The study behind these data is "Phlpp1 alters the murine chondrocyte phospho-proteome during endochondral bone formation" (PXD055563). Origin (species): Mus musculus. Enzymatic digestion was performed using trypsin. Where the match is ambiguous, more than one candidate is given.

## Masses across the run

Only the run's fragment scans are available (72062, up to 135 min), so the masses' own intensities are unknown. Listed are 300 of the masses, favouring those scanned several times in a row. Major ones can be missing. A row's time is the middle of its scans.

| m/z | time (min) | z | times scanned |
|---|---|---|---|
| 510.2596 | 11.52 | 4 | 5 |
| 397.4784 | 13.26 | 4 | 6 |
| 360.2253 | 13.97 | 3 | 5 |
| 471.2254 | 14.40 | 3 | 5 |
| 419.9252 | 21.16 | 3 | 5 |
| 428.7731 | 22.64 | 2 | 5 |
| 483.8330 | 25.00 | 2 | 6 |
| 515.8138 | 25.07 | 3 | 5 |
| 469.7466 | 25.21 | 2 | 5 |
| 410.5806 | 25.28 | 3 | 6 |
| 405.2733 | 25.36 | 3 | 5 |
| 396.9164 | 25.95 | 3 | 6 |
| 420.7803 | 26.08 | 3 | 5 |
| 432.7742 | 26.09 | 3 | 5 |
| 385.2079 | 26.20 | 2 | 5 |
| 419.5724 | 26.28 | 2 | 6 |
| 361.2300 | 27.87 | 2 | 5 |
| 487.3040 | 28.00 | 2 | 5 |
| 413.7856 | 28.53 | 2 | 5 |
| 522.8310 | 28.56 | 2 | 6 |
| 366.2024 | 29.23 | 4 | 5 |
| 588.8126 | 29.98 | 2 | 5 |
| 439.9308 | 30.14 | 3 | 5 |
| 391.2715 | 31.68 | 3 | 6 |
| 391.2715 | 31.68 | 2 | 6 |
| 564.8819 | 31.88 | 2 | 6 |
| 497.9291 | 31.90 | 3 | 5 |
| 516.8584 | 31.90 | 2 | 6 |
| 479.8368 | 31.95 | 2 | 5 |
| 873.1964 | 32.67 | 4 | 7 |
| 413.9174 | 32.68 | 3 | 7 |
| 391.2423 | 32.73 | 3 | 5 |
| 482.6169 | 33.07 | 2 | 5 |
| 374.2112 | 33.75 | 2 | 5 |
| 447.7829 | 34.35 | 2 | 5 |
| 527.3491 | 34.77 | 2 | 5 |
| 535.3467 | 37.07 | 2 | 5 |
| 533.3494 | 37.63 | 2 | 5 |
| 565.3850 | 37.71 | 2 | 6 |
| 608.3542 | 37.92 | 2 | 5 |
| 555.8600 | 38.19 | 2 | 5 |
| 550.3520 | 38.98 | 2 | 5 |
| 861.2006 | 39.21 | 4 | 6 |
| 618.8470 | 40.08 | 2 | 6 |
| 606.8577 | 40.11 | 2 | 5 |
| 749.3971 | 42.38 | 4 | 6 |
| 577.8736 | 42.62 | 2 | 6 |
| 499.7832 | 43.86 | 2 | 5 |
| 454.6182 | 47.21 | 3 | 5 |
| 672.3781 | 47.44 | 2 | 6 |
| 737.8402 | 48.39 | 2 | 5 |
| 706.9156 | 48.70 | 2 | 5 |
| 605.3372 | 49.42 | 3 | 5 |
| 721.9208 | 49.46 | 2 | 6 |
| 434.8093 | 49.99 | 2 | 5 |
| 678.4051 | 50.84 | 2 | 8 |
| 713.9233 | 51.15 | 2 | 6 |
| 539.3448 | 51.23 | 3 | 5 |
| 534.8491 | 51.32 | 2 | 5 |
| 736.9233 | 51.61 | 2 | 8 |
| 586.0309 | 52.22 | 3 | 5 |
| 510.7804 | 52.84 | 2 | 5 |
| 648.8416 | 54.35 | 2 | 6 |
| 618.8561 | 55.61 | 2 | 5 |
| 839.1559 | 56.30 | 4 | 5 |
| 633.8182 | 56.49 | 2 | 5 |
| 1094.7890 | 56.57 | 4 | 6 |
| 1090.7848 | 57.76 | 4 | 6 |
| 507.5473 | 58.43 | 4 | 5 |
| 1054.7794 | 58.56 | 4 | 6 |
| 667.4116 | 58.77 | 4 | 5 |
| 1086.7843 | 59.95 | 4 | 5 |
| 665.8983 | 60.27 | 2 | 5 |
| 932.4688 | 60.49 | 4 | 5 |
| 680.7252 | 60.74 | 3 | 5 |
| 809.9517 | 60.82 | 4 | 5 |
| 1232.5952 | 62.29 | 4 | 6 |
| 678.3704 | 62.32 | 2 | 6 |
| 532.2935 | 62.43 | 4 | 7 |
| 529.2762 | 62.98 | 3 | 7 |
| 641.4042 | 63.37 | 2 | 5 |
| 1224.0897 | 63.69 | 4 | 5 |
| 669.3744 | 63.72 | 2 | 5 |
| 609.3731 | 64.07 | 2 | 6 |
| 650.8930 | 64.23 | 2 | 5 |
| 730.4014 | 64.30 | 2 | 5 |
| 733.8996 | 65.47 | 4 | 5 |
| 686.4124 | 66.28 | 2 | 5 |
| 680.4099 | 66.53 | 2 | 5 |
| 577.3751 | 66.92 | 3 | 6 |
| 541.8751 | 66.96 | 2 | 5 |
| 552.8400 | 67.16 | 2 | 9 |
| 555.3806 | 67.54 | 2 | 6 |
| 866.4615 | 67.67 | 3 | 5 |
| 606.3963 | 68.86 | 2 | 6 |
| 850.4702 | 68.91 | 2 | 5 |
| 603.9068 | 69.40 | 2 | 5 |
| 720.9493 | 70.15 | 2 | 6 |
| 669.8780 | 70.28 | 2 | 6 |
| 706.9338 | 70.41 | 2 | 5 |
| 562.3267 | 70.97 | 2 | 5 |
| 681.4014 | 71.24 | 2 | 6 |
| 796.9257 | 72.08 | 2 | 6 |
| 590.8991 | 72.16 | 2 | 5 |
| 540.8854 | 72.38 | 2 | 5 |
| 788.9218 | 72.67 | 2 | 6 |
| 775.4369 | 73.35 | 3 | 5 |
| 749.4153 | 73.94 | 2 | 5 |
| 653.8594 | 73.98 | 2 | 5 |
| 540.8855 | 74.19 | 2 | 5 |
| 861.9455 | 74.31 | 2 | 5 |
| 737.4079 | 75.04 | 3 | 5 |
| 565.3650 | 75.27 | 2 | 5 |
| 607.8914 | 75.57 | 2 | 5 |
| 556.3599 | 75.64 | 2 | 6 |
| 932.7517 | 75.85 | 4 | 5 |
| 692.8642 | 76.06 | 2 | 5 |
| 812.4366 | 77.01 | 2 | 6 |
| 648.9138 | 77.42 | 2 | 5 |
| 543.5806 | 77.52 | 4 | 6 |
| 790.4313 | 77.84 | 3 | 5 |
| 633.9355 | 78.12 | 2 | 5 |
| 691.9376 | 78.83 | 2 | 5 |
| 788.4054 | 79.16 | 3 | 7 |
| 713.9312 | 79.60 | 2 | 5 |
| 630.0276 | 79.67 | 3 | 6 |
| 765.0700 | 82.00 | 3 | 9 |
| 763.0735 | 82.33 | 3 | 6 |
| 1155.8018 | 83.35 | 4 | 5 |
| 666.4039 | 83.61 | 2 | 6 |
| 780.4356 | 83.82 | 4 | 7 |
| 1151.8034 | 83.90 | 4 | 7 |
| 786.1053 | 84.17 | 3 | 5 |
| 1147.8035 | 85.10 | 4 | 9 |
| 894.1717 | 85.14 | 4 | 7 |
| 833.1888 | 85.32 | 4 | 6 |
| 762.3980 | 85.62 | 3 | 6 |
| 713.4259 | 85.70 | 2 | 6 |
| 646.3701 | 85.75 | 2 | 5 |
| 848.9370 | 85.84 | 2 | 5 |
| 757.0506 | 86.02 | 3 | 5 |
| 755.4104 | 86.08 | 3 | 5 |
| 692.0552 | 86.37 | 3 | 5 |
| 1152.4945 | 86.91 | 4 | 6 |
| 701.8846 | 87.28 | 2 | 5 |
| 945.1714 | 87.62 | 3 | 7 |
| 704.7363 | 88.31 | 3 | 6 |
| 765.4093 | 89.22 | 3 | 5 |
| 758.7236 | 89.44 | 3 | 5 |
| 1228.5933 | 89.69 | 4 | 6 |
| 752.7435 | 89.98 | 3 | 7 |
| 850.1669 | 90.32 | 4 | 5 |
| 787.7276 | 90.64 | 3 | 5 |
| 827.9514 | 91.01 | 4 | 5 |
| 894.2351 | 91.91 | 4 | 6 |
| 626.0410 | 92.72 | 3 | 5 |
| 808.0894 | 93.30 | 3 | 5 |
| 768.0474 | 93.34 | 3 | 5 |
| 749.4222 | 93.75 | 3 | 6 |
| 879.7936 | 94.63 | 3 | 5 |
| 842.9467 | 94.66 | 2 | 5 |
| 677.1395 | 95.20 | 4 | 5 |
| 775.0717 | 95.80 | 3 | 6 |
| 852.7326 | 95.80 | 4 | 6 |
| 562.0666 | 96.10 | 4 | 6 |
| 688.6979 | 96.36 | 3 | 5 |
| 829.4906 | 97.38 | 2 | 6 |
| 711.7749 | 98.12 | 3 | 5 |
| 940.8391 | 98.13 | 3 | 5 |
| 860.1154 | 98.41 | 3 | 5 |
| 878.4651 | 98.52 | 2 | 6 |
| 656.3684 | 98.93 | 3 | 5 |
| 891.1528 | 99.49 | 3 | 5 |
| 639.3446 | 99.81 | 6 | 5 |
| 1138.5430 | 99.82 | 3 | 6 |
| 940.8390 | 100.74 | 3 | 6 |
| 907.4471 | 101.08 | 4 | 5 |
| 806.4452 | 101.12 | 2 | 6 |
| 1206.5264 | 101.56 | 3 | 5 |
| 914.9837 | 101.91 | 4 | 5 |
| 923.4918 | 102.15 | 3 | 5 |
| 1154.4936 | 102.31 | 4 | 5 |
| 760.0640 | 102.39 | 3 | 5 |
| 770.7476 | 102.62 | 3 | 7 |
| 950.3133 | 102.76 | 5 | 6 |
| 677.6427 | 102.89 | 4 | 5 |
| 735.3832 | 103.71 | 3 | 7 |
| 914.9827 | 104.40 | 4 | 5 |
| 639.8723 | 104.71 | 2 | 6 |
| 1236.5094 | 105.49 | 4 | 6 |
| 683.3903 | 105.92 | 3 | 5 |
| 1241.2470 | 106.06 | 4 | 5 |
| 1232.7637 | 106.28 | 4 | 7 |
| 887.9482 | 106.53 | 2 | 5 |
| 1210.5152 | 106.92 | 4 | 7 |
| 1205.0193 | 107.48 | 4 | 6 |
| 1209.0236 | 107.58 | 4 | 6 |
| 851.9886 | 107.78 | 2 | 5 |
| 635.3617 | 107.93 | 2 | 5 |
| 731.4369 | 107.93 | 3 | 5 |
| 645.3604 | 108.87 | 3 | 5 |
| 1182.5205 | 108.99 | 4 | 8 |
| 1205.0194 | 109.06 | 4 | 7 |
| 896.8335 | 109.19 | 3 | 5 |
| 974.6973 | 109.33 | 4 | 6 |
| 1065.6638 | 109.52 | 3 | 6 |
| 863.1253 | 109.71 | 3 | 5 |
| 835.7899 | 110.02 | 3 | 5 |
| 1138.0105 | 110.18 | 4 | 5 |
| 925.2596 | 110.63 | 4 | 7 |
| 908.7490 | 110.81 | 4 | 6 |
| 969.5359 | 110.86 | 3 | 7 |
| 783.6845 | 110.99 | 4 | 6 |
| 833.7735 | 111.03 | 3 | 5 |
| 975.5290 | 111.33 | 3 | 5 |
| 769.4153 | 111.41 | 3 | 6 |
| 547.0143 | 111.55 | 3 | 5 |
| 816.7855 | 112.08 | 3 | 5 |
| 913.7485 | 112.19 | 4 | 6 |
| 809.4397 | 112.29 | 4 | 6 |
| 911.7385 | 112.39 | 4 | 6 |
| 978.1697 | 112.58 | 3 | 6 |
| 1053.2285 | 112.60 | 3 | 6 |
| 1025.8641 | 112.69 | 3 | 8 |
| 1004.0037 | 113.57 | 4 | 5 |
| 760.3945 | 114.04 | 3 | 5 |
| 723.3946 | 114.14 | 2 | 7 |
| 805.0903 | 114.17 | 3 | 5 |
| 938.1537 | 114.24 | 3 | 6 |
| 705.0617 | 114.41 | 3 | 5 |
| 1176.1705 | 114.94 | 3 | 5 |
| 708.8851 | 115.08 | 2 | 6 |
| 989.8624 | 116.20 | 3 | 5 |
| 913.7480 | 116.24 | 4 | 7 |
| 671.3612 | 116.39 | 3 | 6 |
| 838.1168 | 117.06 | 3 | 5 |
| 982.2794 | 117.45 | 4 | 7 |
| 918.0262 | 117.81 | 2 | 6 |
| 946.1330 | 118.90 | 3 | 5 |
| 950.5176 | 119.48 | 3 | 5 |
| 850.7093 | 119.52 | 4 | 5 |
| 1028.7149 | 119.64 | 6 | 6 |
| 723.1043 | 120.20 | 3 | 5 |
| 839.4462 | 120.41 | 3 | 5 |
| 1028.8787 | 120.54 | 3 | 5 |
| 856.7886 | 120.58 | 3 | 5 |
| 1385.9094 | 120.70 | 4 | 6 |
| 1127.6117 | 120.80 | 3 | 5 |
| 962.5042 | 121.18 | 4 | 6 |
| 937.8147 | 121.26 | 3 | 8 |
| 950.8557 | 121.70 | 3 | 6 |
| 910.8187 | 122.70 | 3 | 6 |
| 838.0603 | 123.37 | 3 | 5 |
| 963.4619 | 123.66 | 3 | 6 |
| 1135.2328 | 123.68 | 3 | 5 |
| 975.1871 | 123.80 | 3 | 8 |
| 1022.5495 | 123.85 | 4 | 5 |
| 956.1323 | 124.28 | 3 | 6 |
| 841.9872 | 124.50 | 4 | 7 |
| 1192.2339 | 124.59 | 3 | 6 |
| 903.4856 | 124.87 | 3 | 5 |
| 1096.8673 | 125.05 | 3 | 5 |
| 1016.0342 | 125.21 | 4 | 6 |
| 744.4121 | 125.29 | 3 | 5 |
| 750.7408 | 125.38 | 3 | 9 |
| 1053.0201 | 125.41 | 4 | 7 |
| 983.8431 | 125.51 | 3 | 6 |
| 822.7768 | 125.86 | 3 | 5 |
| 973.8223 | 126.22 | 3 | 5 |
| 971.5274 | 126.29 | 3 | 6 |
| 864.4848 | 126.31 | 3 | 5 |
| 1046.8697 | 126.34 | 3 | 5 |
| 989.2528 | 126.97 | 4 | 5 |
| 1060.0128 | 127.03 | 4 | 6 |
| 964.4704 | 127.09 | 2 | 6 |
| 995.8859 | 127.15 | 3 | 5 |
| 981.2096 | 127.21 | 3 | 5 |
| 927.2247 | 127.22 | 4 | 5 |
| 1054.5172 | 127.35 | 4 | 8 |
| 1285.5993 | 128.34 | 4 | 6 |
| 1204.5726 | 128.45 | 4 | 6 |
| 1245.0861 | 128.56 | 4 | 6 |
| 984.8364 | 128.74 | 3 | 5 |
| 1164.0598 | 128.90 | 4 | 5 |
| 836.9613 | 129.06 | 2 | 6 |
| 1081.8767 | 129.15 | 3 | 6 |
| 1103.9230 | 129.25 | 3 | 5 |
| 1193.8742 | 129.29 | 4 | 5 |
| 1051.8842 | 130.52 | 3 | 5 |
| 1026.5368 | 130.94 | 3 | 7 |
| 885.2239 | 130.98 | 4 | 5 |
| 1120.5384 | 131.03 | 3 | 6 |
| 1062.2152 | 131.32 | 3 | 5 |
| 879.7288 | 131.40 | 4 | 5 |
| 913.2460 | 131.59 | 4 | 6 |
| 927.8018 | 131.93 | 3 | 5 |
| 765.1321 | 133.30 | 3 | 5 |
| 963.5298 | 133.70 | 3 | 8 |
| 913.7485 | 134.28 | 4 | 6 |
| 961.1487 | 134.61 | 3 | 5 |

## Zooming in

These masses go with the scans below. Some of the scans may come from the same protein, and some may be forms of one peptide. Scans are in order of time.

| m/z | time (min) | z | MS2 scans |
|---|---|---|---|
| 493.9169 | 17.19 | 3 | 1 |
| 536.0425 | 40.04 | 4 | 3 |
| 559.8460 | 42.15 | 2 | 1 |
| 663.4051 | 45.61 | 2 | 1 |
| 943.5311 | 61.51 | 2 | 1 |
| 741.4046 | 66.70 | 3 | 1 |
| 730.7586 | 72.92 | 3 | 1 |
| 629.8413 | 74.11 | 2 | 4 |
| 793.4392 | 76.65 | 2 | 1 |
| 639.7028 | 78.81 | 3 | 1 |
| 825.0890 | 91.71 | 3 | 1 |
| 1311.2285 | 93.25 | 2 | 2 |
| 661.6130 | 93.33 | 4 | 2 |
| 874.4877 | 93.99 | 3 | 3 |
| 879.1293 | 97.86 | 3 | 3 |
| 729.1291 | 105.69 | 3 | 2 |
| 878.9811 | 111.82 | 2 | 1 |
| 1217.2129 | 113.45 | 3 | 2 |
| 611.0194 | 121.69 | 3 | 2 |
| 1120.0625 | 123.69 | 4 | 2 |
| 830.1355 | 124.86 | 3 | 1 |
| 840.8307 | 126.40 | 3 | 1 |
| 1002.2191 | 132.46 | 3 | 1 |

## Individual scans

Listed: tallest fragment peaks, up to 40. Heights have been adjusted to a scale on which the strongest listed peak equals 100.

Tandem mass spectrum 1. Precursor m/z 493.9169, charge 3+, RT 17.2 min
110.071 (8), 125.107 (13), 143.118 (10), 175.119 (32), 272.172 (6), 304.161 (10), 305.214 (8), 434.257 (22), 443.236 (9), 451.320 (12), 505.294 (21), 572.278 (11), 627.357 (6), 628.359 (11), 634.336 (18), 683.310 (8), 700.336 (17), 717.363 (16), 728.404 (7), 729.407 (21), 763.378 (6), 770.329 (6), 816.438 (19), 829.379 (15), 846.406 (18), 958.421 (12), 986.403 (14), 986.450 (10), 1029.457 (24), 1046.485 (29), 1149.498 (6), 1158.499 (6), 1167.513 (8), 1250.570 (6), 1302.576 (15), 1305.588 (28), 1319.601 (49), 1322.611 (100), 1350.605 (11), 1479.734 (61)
Candidate peptides:
- [+304.2071]-EAEEQERER, 99%
Ion assignments:
y1 175.119
y2 304.161
y5 717.363
y6 846.406
y8 1046.485
b1 434.257
b2 505.294
b3 634.336
b4 763.378
y3-NH3 443.236
y4-NH3 572.278
y5-NH3 700.336
y6-NH3 829.379
y7-NH3 958.421
y8-NH3 1029.457
precursor 1479.734
tag ion 305.214

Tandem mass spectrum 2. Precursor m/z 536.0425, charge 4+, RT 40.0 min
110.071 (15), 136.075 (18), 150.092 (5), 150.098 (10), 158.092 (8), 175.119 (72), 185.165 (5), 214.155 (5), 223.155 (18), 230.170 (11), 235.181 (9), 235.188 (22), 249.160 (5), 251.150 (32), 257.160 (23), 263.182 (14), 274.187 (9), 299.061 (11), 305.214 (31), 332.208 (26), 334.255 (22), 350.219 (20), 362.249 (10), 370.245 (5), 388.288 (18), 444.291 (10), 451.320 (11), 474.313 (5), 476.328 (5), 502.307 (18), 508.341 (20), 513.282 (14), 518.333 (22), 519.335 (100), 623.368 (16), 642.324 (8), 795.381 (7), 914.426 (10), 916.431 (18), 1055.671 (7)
Candidate peptides:
- HLVYESDQNK[+304.2071]DGK[+304.2071], 99%
Ion assignments:
y1 451.320
y2 508.341
y3 623.368
y4 1055.671
b2 251.150
b3 350.219
b4 513.282
b5 642.324
y4-H2O++ 519.335
b3-H2O 332.208
a2 223.155
imm. H 110.071
imm. Y 136.075
tag ion 305.214

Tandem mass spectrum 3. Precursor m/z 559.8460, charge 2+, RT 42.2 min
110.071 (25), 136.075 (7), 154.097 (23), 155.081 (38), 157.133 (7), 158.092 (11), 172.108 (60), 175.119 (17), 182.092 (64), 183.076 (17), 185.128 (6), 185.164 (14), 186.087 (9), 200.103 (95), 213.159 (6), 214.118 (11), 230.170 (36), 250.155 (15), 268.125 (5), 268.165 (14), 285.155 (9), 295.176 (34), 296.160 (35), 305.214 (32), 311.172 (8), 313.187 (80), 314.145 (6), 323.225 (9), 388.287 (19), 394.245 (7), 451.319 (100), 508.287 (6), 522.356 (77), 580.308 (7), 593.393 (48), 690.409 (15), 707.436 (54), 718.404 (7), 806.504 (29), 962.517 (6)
Candidate peptides:
- QAIVNAAK[+304.2071], 99%
Ion assignments:
y1 451.319
y2 522.356
y3 593.393
y4 707.436
y5 806.504
b2 200.103
b3 313.187
y4-NH3 690.409
b2-H2O 182.092
b2-NH3 183.076
b3-H2O 295.176
b3-NH3 296.160
b4-H2O 394.245
b5-H2O 508.287
b6-NH3 580.308
a2 172.108
internal AI-CO 157.133
internal NA-CO 158.092
internal AI 185.128
internal IV-CO 185.164
internal NA 186.087
internal IV 213.159
internal VN 214.118
internal VNA 285.155
tag ion 305.214

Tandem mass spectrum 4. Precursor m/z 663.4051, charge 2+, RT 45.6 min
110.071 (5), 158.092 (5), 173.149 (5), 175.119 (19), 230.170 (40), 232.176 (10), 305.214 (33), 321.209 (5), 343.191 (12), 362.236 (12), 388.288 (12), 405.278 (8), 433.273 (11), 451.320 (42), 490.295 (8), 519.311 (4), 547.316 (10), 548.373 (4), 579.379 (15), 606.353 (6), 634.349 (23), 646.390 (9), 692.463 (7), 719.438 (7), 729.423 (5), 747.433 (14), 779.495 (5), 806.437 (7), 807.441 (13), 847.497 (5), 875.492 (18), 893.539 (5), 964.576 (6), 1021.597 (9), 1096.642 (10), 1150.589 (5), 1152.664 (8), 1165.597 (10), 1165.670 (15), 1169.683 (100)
Candidate peptides:
- [+304.2071]-GAGGSLQK[+304.2071], 99%
Ion assignments:
y1 451.320
y2 579.379
y3 692.463
y4 779.495
y6 893.539
y7 964.576
b1 362.236
b2 433.273
b3 490.295
b4 547.316
b5 634.349
b6 747.433
b7 875.492
b6-H2O 729.423
a2 405.278
a5 606.353
a6 719.438
a7 847.497
tag ion 305.214

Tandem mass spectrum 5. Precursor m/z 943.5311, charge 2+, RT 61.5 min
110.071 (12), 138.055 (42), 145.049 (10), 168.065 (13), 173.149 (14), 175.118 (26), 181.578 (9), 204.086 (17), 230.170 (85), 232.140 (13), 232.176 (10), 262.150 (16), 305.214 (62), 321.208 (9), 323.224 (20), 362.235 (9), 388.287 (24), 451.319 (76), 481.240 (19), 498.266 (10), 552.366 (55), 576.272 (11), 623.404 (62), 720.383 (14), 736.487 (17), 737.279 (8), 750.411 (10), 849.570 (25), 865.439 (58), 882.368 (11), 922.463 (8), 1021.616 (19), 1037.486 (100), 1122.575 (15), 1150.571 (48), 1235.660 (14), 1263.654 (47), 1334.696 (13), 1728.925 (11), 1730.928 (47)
Candidate peptides:
- MADK[+304.2071]DGDLIATK[+304.2071], 99%
Ion assignments:
y1 451.319
y2 552.366
y3 623.404
y4 736.487
y5 849.570
y7 1021.616
b4 750.411
b5 865.439
b6 922.463
b7 1037.486
b8 1150.571
b9 1263.654
b10 1334.696
a8 1122.575
a9 1235.660
internal DK[+304.2071]DG 720.383
tag ion 305.214

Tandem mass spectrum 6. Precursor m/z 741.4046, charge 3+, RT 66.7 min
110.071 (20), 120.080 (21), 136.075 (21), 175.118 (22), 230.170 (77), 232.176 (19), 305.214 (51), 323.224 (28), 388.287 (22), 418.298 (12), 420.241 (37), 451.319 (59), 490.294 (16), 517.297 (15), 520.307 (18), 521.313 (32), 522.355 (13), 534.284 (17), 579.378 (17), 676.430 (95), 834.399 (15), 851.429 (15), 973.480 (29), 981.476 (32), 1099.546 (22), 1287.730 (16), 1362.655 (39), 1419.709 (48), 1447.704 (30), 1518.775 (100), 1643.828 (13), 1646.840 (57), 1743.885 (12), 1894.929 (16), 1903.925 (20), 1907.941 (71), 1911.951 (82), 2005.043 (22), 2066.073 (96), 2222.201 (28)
Candidate peptides:
- [+304.2071]-DNWNRPIC[+57.0215]SVPGAK[+304.2071], 99%
Ion assignments:
y1 451.319
y2 522.355
y3 579.378
y4 676.430
b1 420.241
b2 534.284
b4 834.399
b9 1447.704
b11 1643.828
b5-NH3 973.480
a9 1419.709
precursor 2222.201
tag ion 305.214

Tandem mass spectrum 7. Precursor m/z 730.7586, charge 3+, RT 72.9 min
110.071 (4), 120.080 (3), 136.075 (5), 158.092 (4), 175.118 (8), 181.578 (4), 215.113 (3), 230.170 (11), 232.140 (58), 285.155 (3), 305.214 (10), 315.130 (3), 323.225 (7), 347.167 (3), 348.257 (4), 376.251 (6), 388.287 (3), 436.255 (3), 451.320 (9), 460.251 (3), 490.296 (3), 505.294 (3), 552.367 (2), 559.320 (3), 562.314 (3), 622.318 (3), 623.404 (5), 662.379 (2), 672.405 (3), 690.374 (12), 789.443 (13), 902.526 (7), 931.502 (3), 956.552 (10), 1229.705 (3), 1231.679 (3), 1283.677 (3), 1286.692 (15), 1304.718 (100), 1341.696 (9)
Against scan 5, the neutral mass is about 304.21 Da heavier. The peaks in common include that scan's y1, y2 and y3. Moved by the same mass: scan 5's b7 to 1341.696.
Candidate peptides:
- [+304.2071]-MADK[+304.2071]DGDLIATK[+304.2071], 90%
Ion assignments:
y1 451.320
y2 552.367
y3 623.404
b1 436.255
b3 622.318
b7 1341.696
tag ion 305.214
Another precursor seems to contribute: [+304.2071]-AEGQVLVLDGR (2+), giving y1 175.118, y2 232.140, y3 347.167, y4 460.251, b2 505.294, y5 559.320, b3 562.314, y6 672.405, b4 690.374, b5 789.443, b6 902.526, y9 956.552, b9 1229.705

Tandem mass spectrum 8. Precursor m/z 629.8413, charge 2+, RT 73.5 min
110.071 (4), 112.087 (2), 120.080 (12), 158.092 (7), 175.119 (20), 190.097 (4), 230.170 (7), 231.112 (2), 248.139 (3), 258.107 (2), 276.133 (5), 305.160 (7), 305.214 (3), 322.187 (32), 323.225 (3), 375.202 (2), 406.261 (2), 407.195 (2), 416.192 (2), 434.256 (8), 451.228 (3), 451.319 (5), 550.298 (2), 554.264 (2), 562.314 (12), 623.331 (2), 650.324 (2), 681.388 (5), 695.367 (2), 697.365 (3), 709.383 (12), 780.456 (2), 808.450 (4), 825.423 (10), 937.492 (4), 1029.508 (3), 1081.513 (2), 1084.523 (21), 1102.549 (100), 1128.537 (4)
Candidate peptides:
- [+304.2071]-EQFVEFR, 99%
Ion assignments:
y1 175.119
y2 322.187
y3 451.228
y4 550.298
y5 697.365
y6 825.423
b1 434.256
b2 562.314
b3 709.383
b4 808.450
b5 937.492
y1-NH3 158.092
y2-NH3 305.160
a1 406.261
a3 681.388
a4 780.456
internal QF-CO 248.139
internal QF 276.133
internal QFV 375.202
imm. R-NH3 112.087
imm. F 120.080
tag ion 305.214

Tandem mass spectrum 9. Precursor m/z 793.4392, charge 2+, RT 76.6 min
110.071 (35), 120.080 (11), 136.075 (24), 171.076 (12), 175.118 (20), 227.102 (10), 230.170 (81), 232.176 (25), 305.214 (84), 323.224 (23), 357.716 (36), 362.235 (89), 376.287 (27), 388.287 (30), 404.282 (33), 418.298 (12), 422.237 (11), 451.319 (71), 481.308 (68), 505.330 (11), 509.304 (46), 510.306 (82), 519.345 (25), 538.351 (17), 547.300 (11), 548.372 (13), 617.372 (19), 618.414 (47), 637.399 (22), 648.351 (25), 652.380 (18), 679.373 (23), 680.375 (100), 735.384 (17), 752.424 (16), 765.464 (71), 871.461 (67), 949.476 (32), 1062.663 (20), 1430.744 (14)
Candidate peptides:
- [+304.2071]-VEDSVDWK[+304.2071], 99%
Ion assignments:
y1 451.319
y2 637.399
y3 752.424
b1 404.282
b3 648.351
b4 735.384
b6 949.476
a1 376.287
a2 505.330
tag ion 305.214

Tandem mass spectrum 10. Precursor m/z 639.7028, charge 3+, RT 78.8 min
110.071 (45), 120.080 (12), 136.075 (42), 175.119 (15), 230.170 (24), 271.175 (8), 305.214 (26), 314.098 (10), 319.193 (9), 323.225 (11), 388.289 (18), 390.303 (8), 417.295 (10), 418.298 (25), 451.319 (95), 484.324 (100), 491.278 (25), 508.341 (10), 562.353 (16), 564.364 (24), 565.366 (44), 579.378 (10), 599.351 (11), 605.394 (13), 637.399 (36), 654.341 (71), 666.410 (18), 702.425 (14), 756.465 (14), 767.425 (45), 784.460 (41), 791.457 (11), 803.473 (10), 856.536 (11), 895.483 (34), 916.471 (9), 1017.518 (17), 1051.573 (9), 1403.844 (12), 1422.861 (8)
Candidate peptides:
- [+304.2071]-ADYLQVGVTSQK[+304.2071], 99%
Ion assignments:
y1 451.319
y2 579.378
y3 666.410
b2 491.278
b3 654.341
b4 767.425
b5 895.483
b7 1051.573
y2-NH3 562.353
imm. Y 136.075
tag ion 305.214
Another precursor seems to contribute: [+304.2071]-IFHTVTTTDDPVIR (3+), giving y1 175.119, y4 484.324, b2 565.366, y5 599.351, b3 702.425, b4 803.473, y8 916.471, y9 1017.518

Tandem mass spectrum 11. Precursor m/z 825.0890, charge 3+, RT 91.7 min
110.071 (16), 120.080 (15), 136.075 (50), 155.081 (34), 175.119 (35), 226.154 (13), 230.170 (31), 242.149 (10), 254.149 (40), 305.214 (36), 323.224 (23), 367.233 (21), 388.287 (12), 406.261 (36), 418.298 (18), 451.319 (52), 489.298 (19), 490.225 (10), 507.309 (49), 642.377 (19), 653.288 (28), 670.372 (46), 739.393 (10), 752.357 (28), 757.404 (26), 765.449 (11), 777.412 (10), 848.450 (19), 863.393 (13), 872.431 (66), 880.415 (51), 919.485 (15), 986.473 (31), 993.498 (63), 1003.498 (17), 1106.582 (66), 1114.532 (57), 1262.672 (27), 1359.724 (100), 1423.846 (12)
Candidate peptides: no peptide assigned

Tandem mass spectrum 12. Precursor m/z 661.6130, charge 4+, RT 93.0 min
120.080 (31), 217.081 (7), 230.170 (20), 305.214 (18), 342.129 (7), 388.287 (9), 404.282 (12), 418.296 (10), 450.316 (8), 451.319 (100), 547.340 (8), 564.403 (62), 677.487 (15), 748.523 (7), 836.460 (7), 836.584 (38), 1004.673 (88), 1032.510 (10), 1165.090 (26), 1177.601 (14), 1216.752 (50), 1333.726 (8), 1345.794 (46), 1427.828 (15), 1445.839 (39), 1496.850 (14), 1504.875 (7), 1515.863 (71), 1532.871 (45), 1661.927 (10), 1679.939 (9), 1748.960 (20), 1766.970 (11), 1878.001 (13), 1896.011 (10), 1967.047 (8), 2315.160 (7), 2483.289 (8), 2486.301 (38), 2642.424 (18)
Candidate peptides:
- [+304.2071]-IDDDK[+304.2071]DGFVTVDELK[+304.2071] with a sodium ion in place of a proton (+21.982 Da) (unlocalised), 40%
- [+304.2071]-LNNPGTTVFTEDC[+57.0215]NVLLK[+304.2071], 20%
- none of these, 40%
Ion assignments (first sequence):
y1 451.319
y2 564.403
y9 1333.726
b1 418.296
imm. F 120.080
tag ion 305.214

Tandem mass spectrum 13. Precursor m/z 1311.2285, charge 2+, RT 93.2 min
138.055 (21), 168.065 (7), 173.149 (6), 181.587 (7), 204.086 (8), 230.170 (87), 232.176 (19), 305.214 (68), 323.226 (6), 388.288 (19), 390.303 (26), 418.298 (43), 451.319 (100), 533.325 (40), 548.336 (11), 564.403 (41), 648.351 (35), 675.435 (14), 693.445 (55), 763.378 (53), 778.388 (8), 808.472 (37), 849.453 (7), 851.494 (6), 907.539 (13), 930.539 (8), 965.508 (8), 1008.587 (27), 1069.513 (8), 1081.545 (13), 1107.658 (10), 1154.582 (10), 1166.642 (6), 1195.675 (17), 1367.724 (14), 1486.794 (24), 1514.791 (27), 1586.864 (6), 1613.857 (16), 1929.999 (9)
Candidate peptides:
- [+304.2071]-IDDDK[+304.2071]DGFVTVDELK[+304.2071], 99%
Ion assignments:
y1 451.319
y2 564.403
y3 693.445
y4 808.472
y5 907.539
y6 1008.587
y7 1107.658
b1 418.298
b2 533.325
b3 648.351
b4 763.378
b5 1195.675
b7 1367.724
b8 1514.791
b9 1613.857
y3-H2O 675.435
b10-NH3++ 849.453
a1 390.303
a8 1486.794
internal DK[+304.2071] 548.336
internal DDDK[+304.2071] 778.388
tag ion 305.214

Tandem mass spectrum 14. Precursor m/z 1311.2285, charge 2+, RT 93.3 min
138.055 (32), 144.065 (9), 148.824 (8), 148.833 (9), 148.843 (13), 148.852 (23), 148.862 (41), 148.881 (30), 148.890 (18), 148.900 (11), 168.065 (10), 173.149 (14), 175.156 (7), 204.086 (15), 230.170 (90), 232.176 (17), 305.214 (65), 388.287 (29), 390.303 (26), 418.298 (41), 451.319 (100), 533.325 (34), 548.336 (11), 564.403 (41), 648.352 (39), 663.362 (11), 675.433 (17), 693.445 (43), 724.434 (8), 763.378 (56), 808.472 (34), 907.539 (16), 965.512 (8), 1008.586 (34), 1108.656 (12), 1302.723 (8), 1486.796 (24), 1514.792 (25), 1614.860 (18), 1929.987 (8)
The same precursor as scan 13 and at about the same time. Shared peaks include that scan's b4, b8, y1, y2, y3, y4, y5 and y6.
Candidate peptides:
- [+304.2071]-IDDDK[+304.2071]DGFVTVDELK[+304.2071], 99%
Ion assignments:
y1 451.319
y2 564.403
y3 693.445
y4 808.472
y5 907.539
y6 1008.586
b1 418.298
b2 533.325
b3 648.352
b4 763.378
b8 1514.792
y3-H2O 675.433
a1 390.303
a8 1486.796
precursor-NH3++ 1302.723
internal DK[+304.2071] 548.336
internal DDK[+304.2071] 663.362
tag ion 305.214

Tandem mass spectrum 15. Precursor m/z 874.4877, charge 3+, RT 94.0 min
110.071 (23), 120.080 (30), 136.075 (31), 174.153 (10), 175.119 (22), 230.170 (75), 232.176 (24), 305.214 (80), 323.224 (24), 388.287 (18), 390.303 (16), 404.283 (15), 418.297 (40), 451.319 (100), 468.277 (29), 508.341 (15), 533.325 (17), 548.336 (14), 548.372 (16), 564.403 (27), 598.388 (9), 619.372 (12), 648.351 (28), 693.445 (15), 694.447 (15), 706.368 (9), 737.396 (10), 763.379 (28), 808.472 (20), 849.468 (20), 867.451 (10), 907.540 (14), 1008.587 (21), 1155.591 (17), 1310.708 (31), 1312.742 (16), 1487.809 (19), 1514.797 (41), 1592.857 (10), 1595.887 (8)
Same neutral mass as scan 13, at another charge. Recurring here: that scan's b4, b8, y1, y2, y3, y4, y5 and y6.
Candidate peptides:
- [+304.2071]-IDDDK[+304.2071]DGFVTVDELK[+304.2071], 99%
Ion assignments:
y1 451.319
y2 564.403
y3 693.445
y4 808.472
y5 907.540
y6 1008.587
b1 418.297
b2 533.325
b3 648.351
b4 763.379
b6 1310.708
b8 1514.797
a1 390.303
internal DK[+304.2071] 548.336
imm. F 120.080
tag ion 305.214

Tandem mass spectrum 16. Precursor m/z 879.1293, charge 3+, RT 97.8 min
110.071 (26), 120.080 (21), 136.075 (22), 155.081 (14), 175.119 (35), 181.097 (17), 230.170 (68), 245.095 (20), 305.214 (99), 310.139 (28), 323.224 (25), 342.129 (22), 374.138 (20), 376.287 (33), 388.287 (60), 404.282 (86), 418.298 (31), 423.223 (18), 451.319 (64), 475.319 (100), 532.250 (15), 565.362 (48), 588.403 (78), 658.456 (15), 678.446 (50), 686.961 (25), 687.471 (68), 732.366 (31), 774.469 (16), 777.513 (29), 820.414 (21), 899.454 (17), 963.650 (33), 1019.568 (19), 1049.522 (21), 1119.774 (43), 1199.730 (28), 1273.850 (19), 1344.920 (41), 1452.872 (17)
Candidate peptides:
- [+304.2071]-LLNETSGPEDLIQTSSTEQLR, 90%
Ion assignments:
y1 175.119
y7 820.414
y9 1049.522
b1 418.298
b4 774.469
b7 1019.568
tag ion 305.214
Another precursor seems to contribute: [+304.2071]-VAIVK[+304.2071]PGVPM[+15.9949]EIVLNK[+304.2071] (3+), giving y1 451.319, b2 475.319, y2 565.362, b3 588.403, y3 678.446, b4 687.471, y4 777.513, b5 1119.774, b7 1273.850

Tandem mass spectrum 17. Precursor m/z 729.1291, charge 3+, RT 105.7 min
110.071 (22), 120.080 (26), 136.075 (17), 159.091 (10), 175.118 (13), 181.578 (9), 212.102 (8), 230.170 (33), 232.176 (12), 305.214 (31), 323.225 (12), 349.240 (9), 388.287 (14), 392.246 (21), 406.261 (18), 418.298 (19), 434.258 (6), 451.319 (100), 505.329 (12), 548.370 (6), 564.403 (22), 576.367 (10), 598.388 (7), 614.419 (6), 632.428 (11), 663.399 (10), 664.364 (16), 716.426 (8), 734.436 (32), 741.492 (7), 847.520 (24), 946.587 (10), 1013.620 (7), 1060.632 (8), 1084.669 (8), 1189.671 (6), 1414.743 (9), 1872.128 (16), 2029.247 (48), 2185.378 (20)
Candidate peptides:
- [+304.2071]-SIASAIVNELK[+304.2071]K[+304.2071], 98%
Ion assignments:
y1 451.319
b1 392.246
b2 505.329
b3 576.367
b4 663.399
b5 734.436
b6 847.520
b7 946.587
b8 1060.632
b9 1189.671
b5-H2O 716.426
a3 548.370
precursor 2185.378
tag ion 305.214

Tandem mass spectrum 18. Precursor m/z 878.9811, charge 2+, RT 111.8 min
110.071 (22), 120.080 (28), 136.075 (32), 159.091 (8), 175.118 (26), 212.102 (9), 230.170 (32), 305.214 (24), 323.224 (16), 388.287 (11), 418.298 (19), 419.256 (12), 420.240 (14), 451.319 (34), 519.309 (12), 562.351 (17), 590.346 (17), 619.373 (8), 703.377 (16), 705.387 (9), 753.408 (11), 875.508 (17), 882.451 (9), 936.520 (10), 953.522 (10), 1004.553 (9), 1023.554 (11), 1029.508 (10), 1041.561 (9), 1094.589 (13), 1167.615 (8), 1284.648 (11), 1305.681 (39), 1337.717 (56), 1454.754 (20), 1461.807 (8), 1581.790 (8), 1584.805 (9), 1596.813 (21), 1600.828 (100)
Candidate peptides:
- [+304.2071]-DGLYEQAFQLLR, 90%
Ion assignments:
y1 175.118
y7 875.508
y8 1004.553
y9 1167.615
y11 1337.717
b1 420.240
b3 590.346
b4 753.408
b5 882.451
a3 562.351
imm. F 120.080
imm. Y 136.075
tag ion 305.214

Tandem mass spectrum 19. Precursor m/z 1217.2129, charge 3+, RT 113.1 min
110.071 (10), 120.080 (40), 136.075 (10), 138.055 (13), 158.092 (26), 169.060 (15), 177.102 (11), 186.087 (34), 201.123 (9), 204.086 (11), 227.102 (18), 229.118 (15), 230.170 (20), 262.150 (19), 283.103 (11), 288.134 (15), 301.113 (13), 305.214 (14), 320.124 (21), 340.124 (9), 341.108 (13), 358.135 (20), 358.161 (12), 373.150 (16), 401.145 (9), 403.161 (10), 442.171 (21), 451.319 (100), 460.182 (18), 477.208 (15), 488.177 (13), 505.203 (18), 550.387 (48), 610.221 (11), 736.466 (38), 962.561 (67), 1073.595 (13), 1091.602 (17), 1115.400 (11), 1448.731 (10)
Candidate peptides:
- NADGFIDLEEYIGDM[+15.9949]YSHDGNADEPEWVK[+304.2071], 65%
- NADGFIDLEEYIGDMYSH[+15.9949]DGNADEPEWVK[+304.2071], 20%
Ion assignments (first sequence):
y1 451.319
y2 550.387
y3 736.466
y5 962.561
y6 1091.602
y10 1448.731
b2 186.087
b3 301.113
b4 358.135
b5 505.203
y6-H2O 1073.595
b2-NH3 169.060
b3-H2O 283.103
b4-H2O 340.124
b4-NH3 341.108
b5-NH3 488.177
a2 158.092
a5 477.208
internal ID-CO 201.123
internal EP 227.102
internal ID 229.118
internal DGF 320.124
internal DLE 358.161
imm. H 110.071
imm. F 120.080
imm. Y 136.075
tag ion 305.214

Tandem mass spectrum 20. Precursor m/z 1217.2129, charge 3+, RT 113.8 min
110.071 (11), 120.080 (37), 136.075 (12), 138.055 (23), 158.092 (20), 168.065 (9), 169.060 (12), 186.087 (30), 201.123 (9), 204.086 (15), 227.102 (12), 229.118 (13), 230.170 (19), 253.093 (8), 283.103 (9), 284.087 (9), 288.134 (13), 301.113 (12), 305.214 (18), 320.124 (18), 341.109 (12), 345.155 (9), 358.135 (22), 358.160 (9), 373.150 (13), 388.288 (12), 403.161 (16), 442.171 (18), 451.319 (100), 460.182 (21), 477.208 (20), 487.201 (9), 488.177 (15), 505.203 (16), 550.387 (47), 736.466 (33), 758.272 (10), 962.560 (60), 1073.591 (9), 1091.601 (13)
Candidate peptides:
- NADGFIDLEEYIGDM[+15.9949]YSHDGNADEPEWVK[+304.2071], 65%
- NADGFIDLEEYIGDMYSH[+15.9949]DGNADEPEWVK[+304.2071], 20%
Ion assignments (first sequence):
y1 451.319
y2 550.387
y3 736.466
y5 962.560
y6 1091.601
b2 186.087
b3 301.113
b4 358.135
b5 505.203
y6-H2O 1073.591
b2-NH3 169.060
b3-H2O 283.103
b3-NH3 284.087
b4-NH3 341.109
b5-NH3 488.177
a2 158.092
a5 477.208
internal ID-CO 201.123
internal EP 227.102
internal ID 229.118
internal HD 253.093
internal DGF 320.124
internal DLE 358.160
internal DLEE 487.201
imm. H 110.071
imm. F 120.080
imm. Y 136.075
tag ion 305.214

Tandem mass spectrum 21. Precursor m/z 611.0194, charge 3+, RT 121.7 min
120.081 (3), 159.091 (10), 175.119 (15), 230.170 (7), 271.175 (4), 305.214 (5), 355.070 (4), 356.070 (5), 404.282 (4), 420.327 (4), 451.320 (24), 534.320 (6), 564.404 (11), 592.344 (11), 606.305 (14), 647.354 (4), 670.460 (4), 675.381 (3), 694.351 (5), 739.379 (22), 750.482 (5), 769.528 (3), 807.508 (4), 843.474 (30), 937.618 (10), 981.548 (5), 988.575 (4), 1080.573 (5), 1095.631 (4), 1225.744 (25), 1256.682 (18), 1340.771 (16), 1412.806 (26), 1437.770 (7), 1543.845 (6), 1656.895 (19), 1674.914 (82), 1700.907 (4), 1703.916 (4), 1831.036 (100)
Candidate peptides:
- [+304.2071]-ADDLLRPVLDMLR, 99%
Ion assignments:
y1 175.119
y5 647.354
y7 843.474
y10 1225.744
y11 1340.771
b3 606.305
b6 988.575
b10 1412.806
b11 1543.845
y2-NH3 271.175
y9-NH3 1095.631
precursor 1831.036
tag ion 305.214

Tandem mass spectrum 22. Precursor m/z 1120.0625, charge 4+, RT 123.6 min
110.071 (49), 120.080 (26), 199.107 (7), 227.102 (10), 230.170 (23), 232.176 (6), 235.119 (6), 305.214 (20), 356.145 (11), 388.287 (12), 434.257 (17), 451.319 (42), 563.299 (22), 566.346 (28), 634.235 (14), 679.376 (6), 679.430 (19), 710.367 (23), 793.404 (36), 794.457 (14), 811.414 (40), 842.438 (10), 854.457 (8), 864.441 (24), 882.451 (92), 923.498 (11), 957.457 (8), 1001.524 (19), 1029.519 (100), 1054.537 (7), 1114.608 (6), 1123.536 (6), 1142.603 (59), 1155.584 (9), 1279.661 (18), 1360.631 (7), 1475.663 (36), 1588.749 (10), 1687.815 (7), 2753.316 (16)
Candidate peptides:
- [+304.2071]-EEFTAFLHPEEYDYMK[+304.2071]DIVVQETMEDIDK[+304.2071], 99%
Ion assignments:
y1 451.319
y2 566.346
y3 679.430
y4 794.457
y5 923.498
y6 1054.537
y7 1155.584
b1 434.257
b2 563.299
b3 710.367
b4 811.414
b5 882.451
b6 1029.519
b7 1142.603
b8 1279.661
b4-H2O 793.404
b5-H2O 864.441
a5 854.457
a6 1001.524
a7 1114.608
internal PE-CO 199.107
internal PE 227.102
internal HP 235.119
internal PEE 356.145
internal PEEYD 634.235
internal MK[+304.2071]D 679.376
internal DYMK[+304.2071] 842.438
imm. H 110.071
imm. F 120.080
tag ion 305.214

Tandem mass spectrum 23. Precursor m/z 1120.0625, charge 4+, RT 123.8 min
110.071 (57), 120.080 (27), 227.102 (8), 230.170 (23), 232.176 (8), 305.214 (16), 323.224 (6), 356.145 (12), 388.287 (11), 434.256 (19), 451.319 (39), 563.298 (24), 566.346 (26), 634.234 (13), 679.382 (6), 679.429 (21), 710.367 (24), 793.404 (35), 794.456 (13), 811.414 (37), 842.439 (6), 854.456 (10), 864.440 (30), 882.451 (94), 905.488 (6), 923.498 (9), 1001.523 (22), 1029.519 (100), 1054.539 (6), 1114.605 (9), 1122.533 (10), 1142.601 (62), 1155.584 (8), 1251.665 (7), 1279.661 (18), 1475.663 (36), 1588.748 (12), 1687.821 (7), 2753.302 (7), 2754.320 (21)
Same precursor as scan 22 and at about the same time. Recurring here: that scan's b8, y1, y2, y3, y4, y5, y6 and y7.
Candidate peptides:
- [+304.2071]-EEFTAFLHPEEYDYMK[+304.2071]DIVVQETMEDIDK[+304.2071], 99%
Ion assignments:
y1 451.319
y2 566.346
y3 679.429
y4 794.456
y5 923.498
y6 1054.539
y7 1155.584
b1 434.256
b2 563.298
b3 710.367
b4 811.414
b5 882.451
b6 1029.519
b7 1142.601
b8 1279.661
b17 2754.320
y5-H2O 905.488
b4-H2O 793.404
b5-H2O 864.440
a5 854.456
a6 1001.523
a7 1114.605
a8 1251.665
internal PE 227.102
internal PEE 356.145
internal PEEYD 634.234
internal DYMK[+304.2071] 842.439
imm. H 110.071
imm. F 120.080
tag ion 305.214

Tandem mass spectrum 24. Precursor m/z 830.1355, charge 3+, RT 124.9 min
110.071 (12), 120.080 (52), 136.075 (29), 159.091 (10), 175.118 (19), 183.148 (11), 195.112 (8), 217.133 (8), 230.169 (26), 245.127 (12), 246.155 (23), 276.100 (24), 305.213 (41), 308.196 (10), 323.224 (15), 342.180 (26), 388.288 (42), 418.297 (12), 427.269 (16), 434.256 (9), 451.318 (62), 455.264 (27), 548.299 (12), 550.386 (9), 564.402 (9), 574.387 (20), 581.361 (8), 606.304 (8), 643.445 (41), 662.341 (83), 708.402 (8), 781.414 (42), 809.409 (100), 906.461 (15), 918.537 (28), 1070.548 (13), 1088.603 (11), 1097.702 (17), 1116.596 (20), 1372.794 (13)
Candidate peptides:
- [+304.2071]-ENNFPPLPPFLPLK[+304.2071]PC[+57.0215], 99%
Ion assignments:
y2 276.100
y3 708.402
y5 918.537
y9 1372.794
b1 434.256
b2 548.299
b3 662.341
b4 809.409
b5 906.461
b7 1116.596
a4 781.414
a7 1088.603
internal PPL 308.196
internal FPP 342.180
internal FPPL 455.264
internal PLK[+304.2071] 643.445
imm. F 120.080
tag ion 305.213

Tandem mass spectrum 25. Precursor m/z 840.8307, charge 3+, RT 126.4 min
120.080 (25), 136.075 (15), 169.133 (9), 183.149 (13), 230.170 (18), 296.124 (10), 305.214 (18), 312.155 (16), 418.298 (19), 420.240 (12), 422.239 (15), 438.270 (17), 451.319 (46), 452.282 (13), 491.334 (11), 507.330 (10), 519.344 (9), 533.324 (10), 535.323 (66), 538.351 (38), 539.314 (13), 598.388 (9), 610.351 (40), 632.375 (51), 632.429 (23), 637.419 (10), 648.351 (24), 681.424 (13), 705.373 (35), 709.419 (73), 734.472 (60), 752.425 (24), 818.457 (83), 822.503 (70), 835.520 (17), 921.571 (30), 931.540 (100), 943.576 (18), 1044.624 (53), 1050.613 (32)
Candidate peptides:
- [+304.2071]-DLN[+0.9840]GILLLDTALQTPVSK[+304.2071], 99%
Ion assignments:
y1 451.319
y2 538.351
y3 637.419
y4 734.472
y5 835.520
b1 420.240
b2 533.324
b3 648.351
b4 705.373
b5 818.457
b6 931.540
b7 1044.624
tag ion 305.214

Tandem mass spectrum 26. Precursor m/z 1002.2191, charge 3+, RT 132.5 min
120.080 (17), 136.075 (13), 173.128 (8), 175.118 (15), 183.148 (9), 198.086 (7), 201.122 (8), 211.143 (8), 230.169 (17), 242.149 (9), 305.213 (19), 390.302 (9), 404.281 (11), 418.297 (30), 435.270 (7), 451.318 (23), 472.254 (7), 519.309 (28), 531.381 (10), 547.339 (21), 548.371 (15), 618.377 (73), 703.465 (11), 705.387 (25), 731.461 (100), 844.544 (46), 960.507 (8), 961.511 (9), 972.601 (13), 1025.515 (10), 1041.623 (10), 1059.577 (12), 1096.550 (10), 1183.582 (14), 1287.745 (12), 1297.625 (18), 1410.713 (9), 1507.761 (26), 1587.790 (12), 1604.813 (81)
Candidate peptides:
- [+304.2071]-LEALLQSIDLPPLNSANNAQYFLR, 99%
Ion assignments:
y1 175.118
y3 435.270
y8 1025.515
y9 1096.550
y10 1183.582
y11 1297.625
y12 1410.713
y13 1507.761
y14 1604.813
b1 418.297
b2 547.339
b3 618.377
b4 731.461
b5 844.544
b6 972.601
b9 1287.745
y14-NH3 1587.790
b7-H2O 1041.623
a1 390.302
a4 703.465
internal SI-CO 173.128
internal LP-CO 183.148
internal SI 201.122
internal LP 211.143
internal LQ 242.149
imm. F 120.080
imm. Y 136.075
tag ion 305.213

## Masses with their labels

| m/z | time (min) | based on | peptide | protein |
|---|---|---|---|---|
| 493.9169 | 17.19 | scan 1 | [+304.2071]-EAEEQERER | Akap17a |
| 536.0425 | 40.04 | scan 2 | HLVYESDQNK[+304.2071]DGK[+304.2071] | Calu |
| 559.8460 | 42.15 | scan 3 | QAIVNAAK[+304.2071] | Cpne3 |
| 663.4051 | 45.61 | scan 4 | [+304.2071]-GAGGSLQK[+304.2071] | Scamp4 |
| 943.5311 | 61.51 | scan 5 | MADK[+304.2071]DGDLIATK[+304.2071] | Calu |
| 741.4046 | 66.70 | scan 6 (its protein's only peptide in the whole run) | [+304.2071]-DNWNRPIC[+57.0215]SVPGAK[+304.2071] | Sptlc2 (rests on one peptide) |
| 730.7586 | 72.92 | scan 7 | [+304.2071]-MADK[+304.2071]DGDLIATK[+304.2071] | Calu |
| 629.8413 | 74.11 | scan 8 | [+304.2071]-EQFVEFR | Calu |
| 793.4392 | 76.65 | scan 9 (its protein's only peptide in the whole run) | [+304.2071]-VEDSVDWK[+304.2071] | Crlf1 (rests on one peptide) |
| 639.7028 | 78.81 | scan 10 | [+304.2071]-ADYLQVGVTSQK[+304.2071] | Bbs7 |
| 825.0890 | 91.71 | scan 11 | unassigned | - |
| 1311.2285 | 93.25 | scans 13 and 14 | [+304.2071]-IDDDK[+304.2071]DGFVTVDELK[+304.2071] | Calu |
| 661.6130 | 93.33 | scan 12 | [+304.2071]-IDDDK[+304.2071]DGFVTVDELK[+304.2071], carrying a sodium ion in place of a proton (+21.982 Da) at an undetermined site (only a guess) | Calu, if the peptide is right |
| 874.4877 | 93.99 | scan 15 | [+304.2071]-IDDDK[+304.2071]DGFVTVDELK[+304.2071] | Calu |
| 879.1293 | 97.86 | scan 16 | [+304.2071]-LLNETSGPEDLIQTSSTEQLR | Birc6 |
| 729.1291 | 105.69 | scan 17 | [+304.2071]-SIASAIVNELK[+304.2071]K[+304.2071] | Birc6 |
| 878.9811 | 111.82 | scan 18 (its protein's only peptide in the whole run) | [+304.2071]-DGLYEQAFQLLR | Tradd (rests on one peptide) |
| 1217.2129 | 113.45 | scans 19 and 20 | NADGFIDLEEYIGDM[+15.9949]YSHDGNADEPEWVK[+304.2071] (site uncertain) | Calu |
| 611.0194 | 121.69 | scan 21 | [+304.2071]-ADDLLRPVLDMLR | Akap17a |
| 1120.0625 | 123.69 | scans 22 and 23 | [+304.2071]-EEFTAFLHPEEYDYMK[+304.2071]DIVVQETMEDIDK[+304.2071] | Calu |
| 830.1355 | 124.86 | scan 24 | [+304.2071]-ENNFPPLPPFLPLK[+304.2071]PC[+57.0215] | Scamp4 |
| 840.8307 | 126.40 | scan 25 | [+304.2071]-DLN[+0.9840]GILLLDTALQTPVSK[+304.2071] | Birc6 |
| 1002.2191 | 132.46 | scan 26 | [+304.2071]-LEALLQSIDLPPLNSANNAQYFLR | Birc6 |

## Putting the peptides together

- Scans 1 and 21: 2 peptides of A-kinase anchoring protein 17A (Akap17a, A0AAA9WW07). These scans cover residues 364-372 and 526-538 of its 717 residues.
- Scans 2, 5, 7, 8, 13, 14, 15, 19, 20, 22 and 23: 6 peptides of Calumenin (Calu, O35887). These scans cover residues 80-94, 162-231, 235-241 and 272-284 of its 315 residues. Scan 12 may belong here too.
- Scans 4 and 24: 2 peptides of Secretory carrier-associated membrane protein 4 (Scamp4, Q9JKV5). These scans cover residues 5-20 and 178-185 of its 230 residues.
- Scans 16, 17, 25 and 26: 4 peptides of Dual E2 ubiquitin-conjugating enzyme/E3 ubiquitin-protein ligase BIRC6 (Birc6, O88738). These scans cover residues 142-159, 233-244, 1949-1972 and 2018-2038 of its 4882 residues.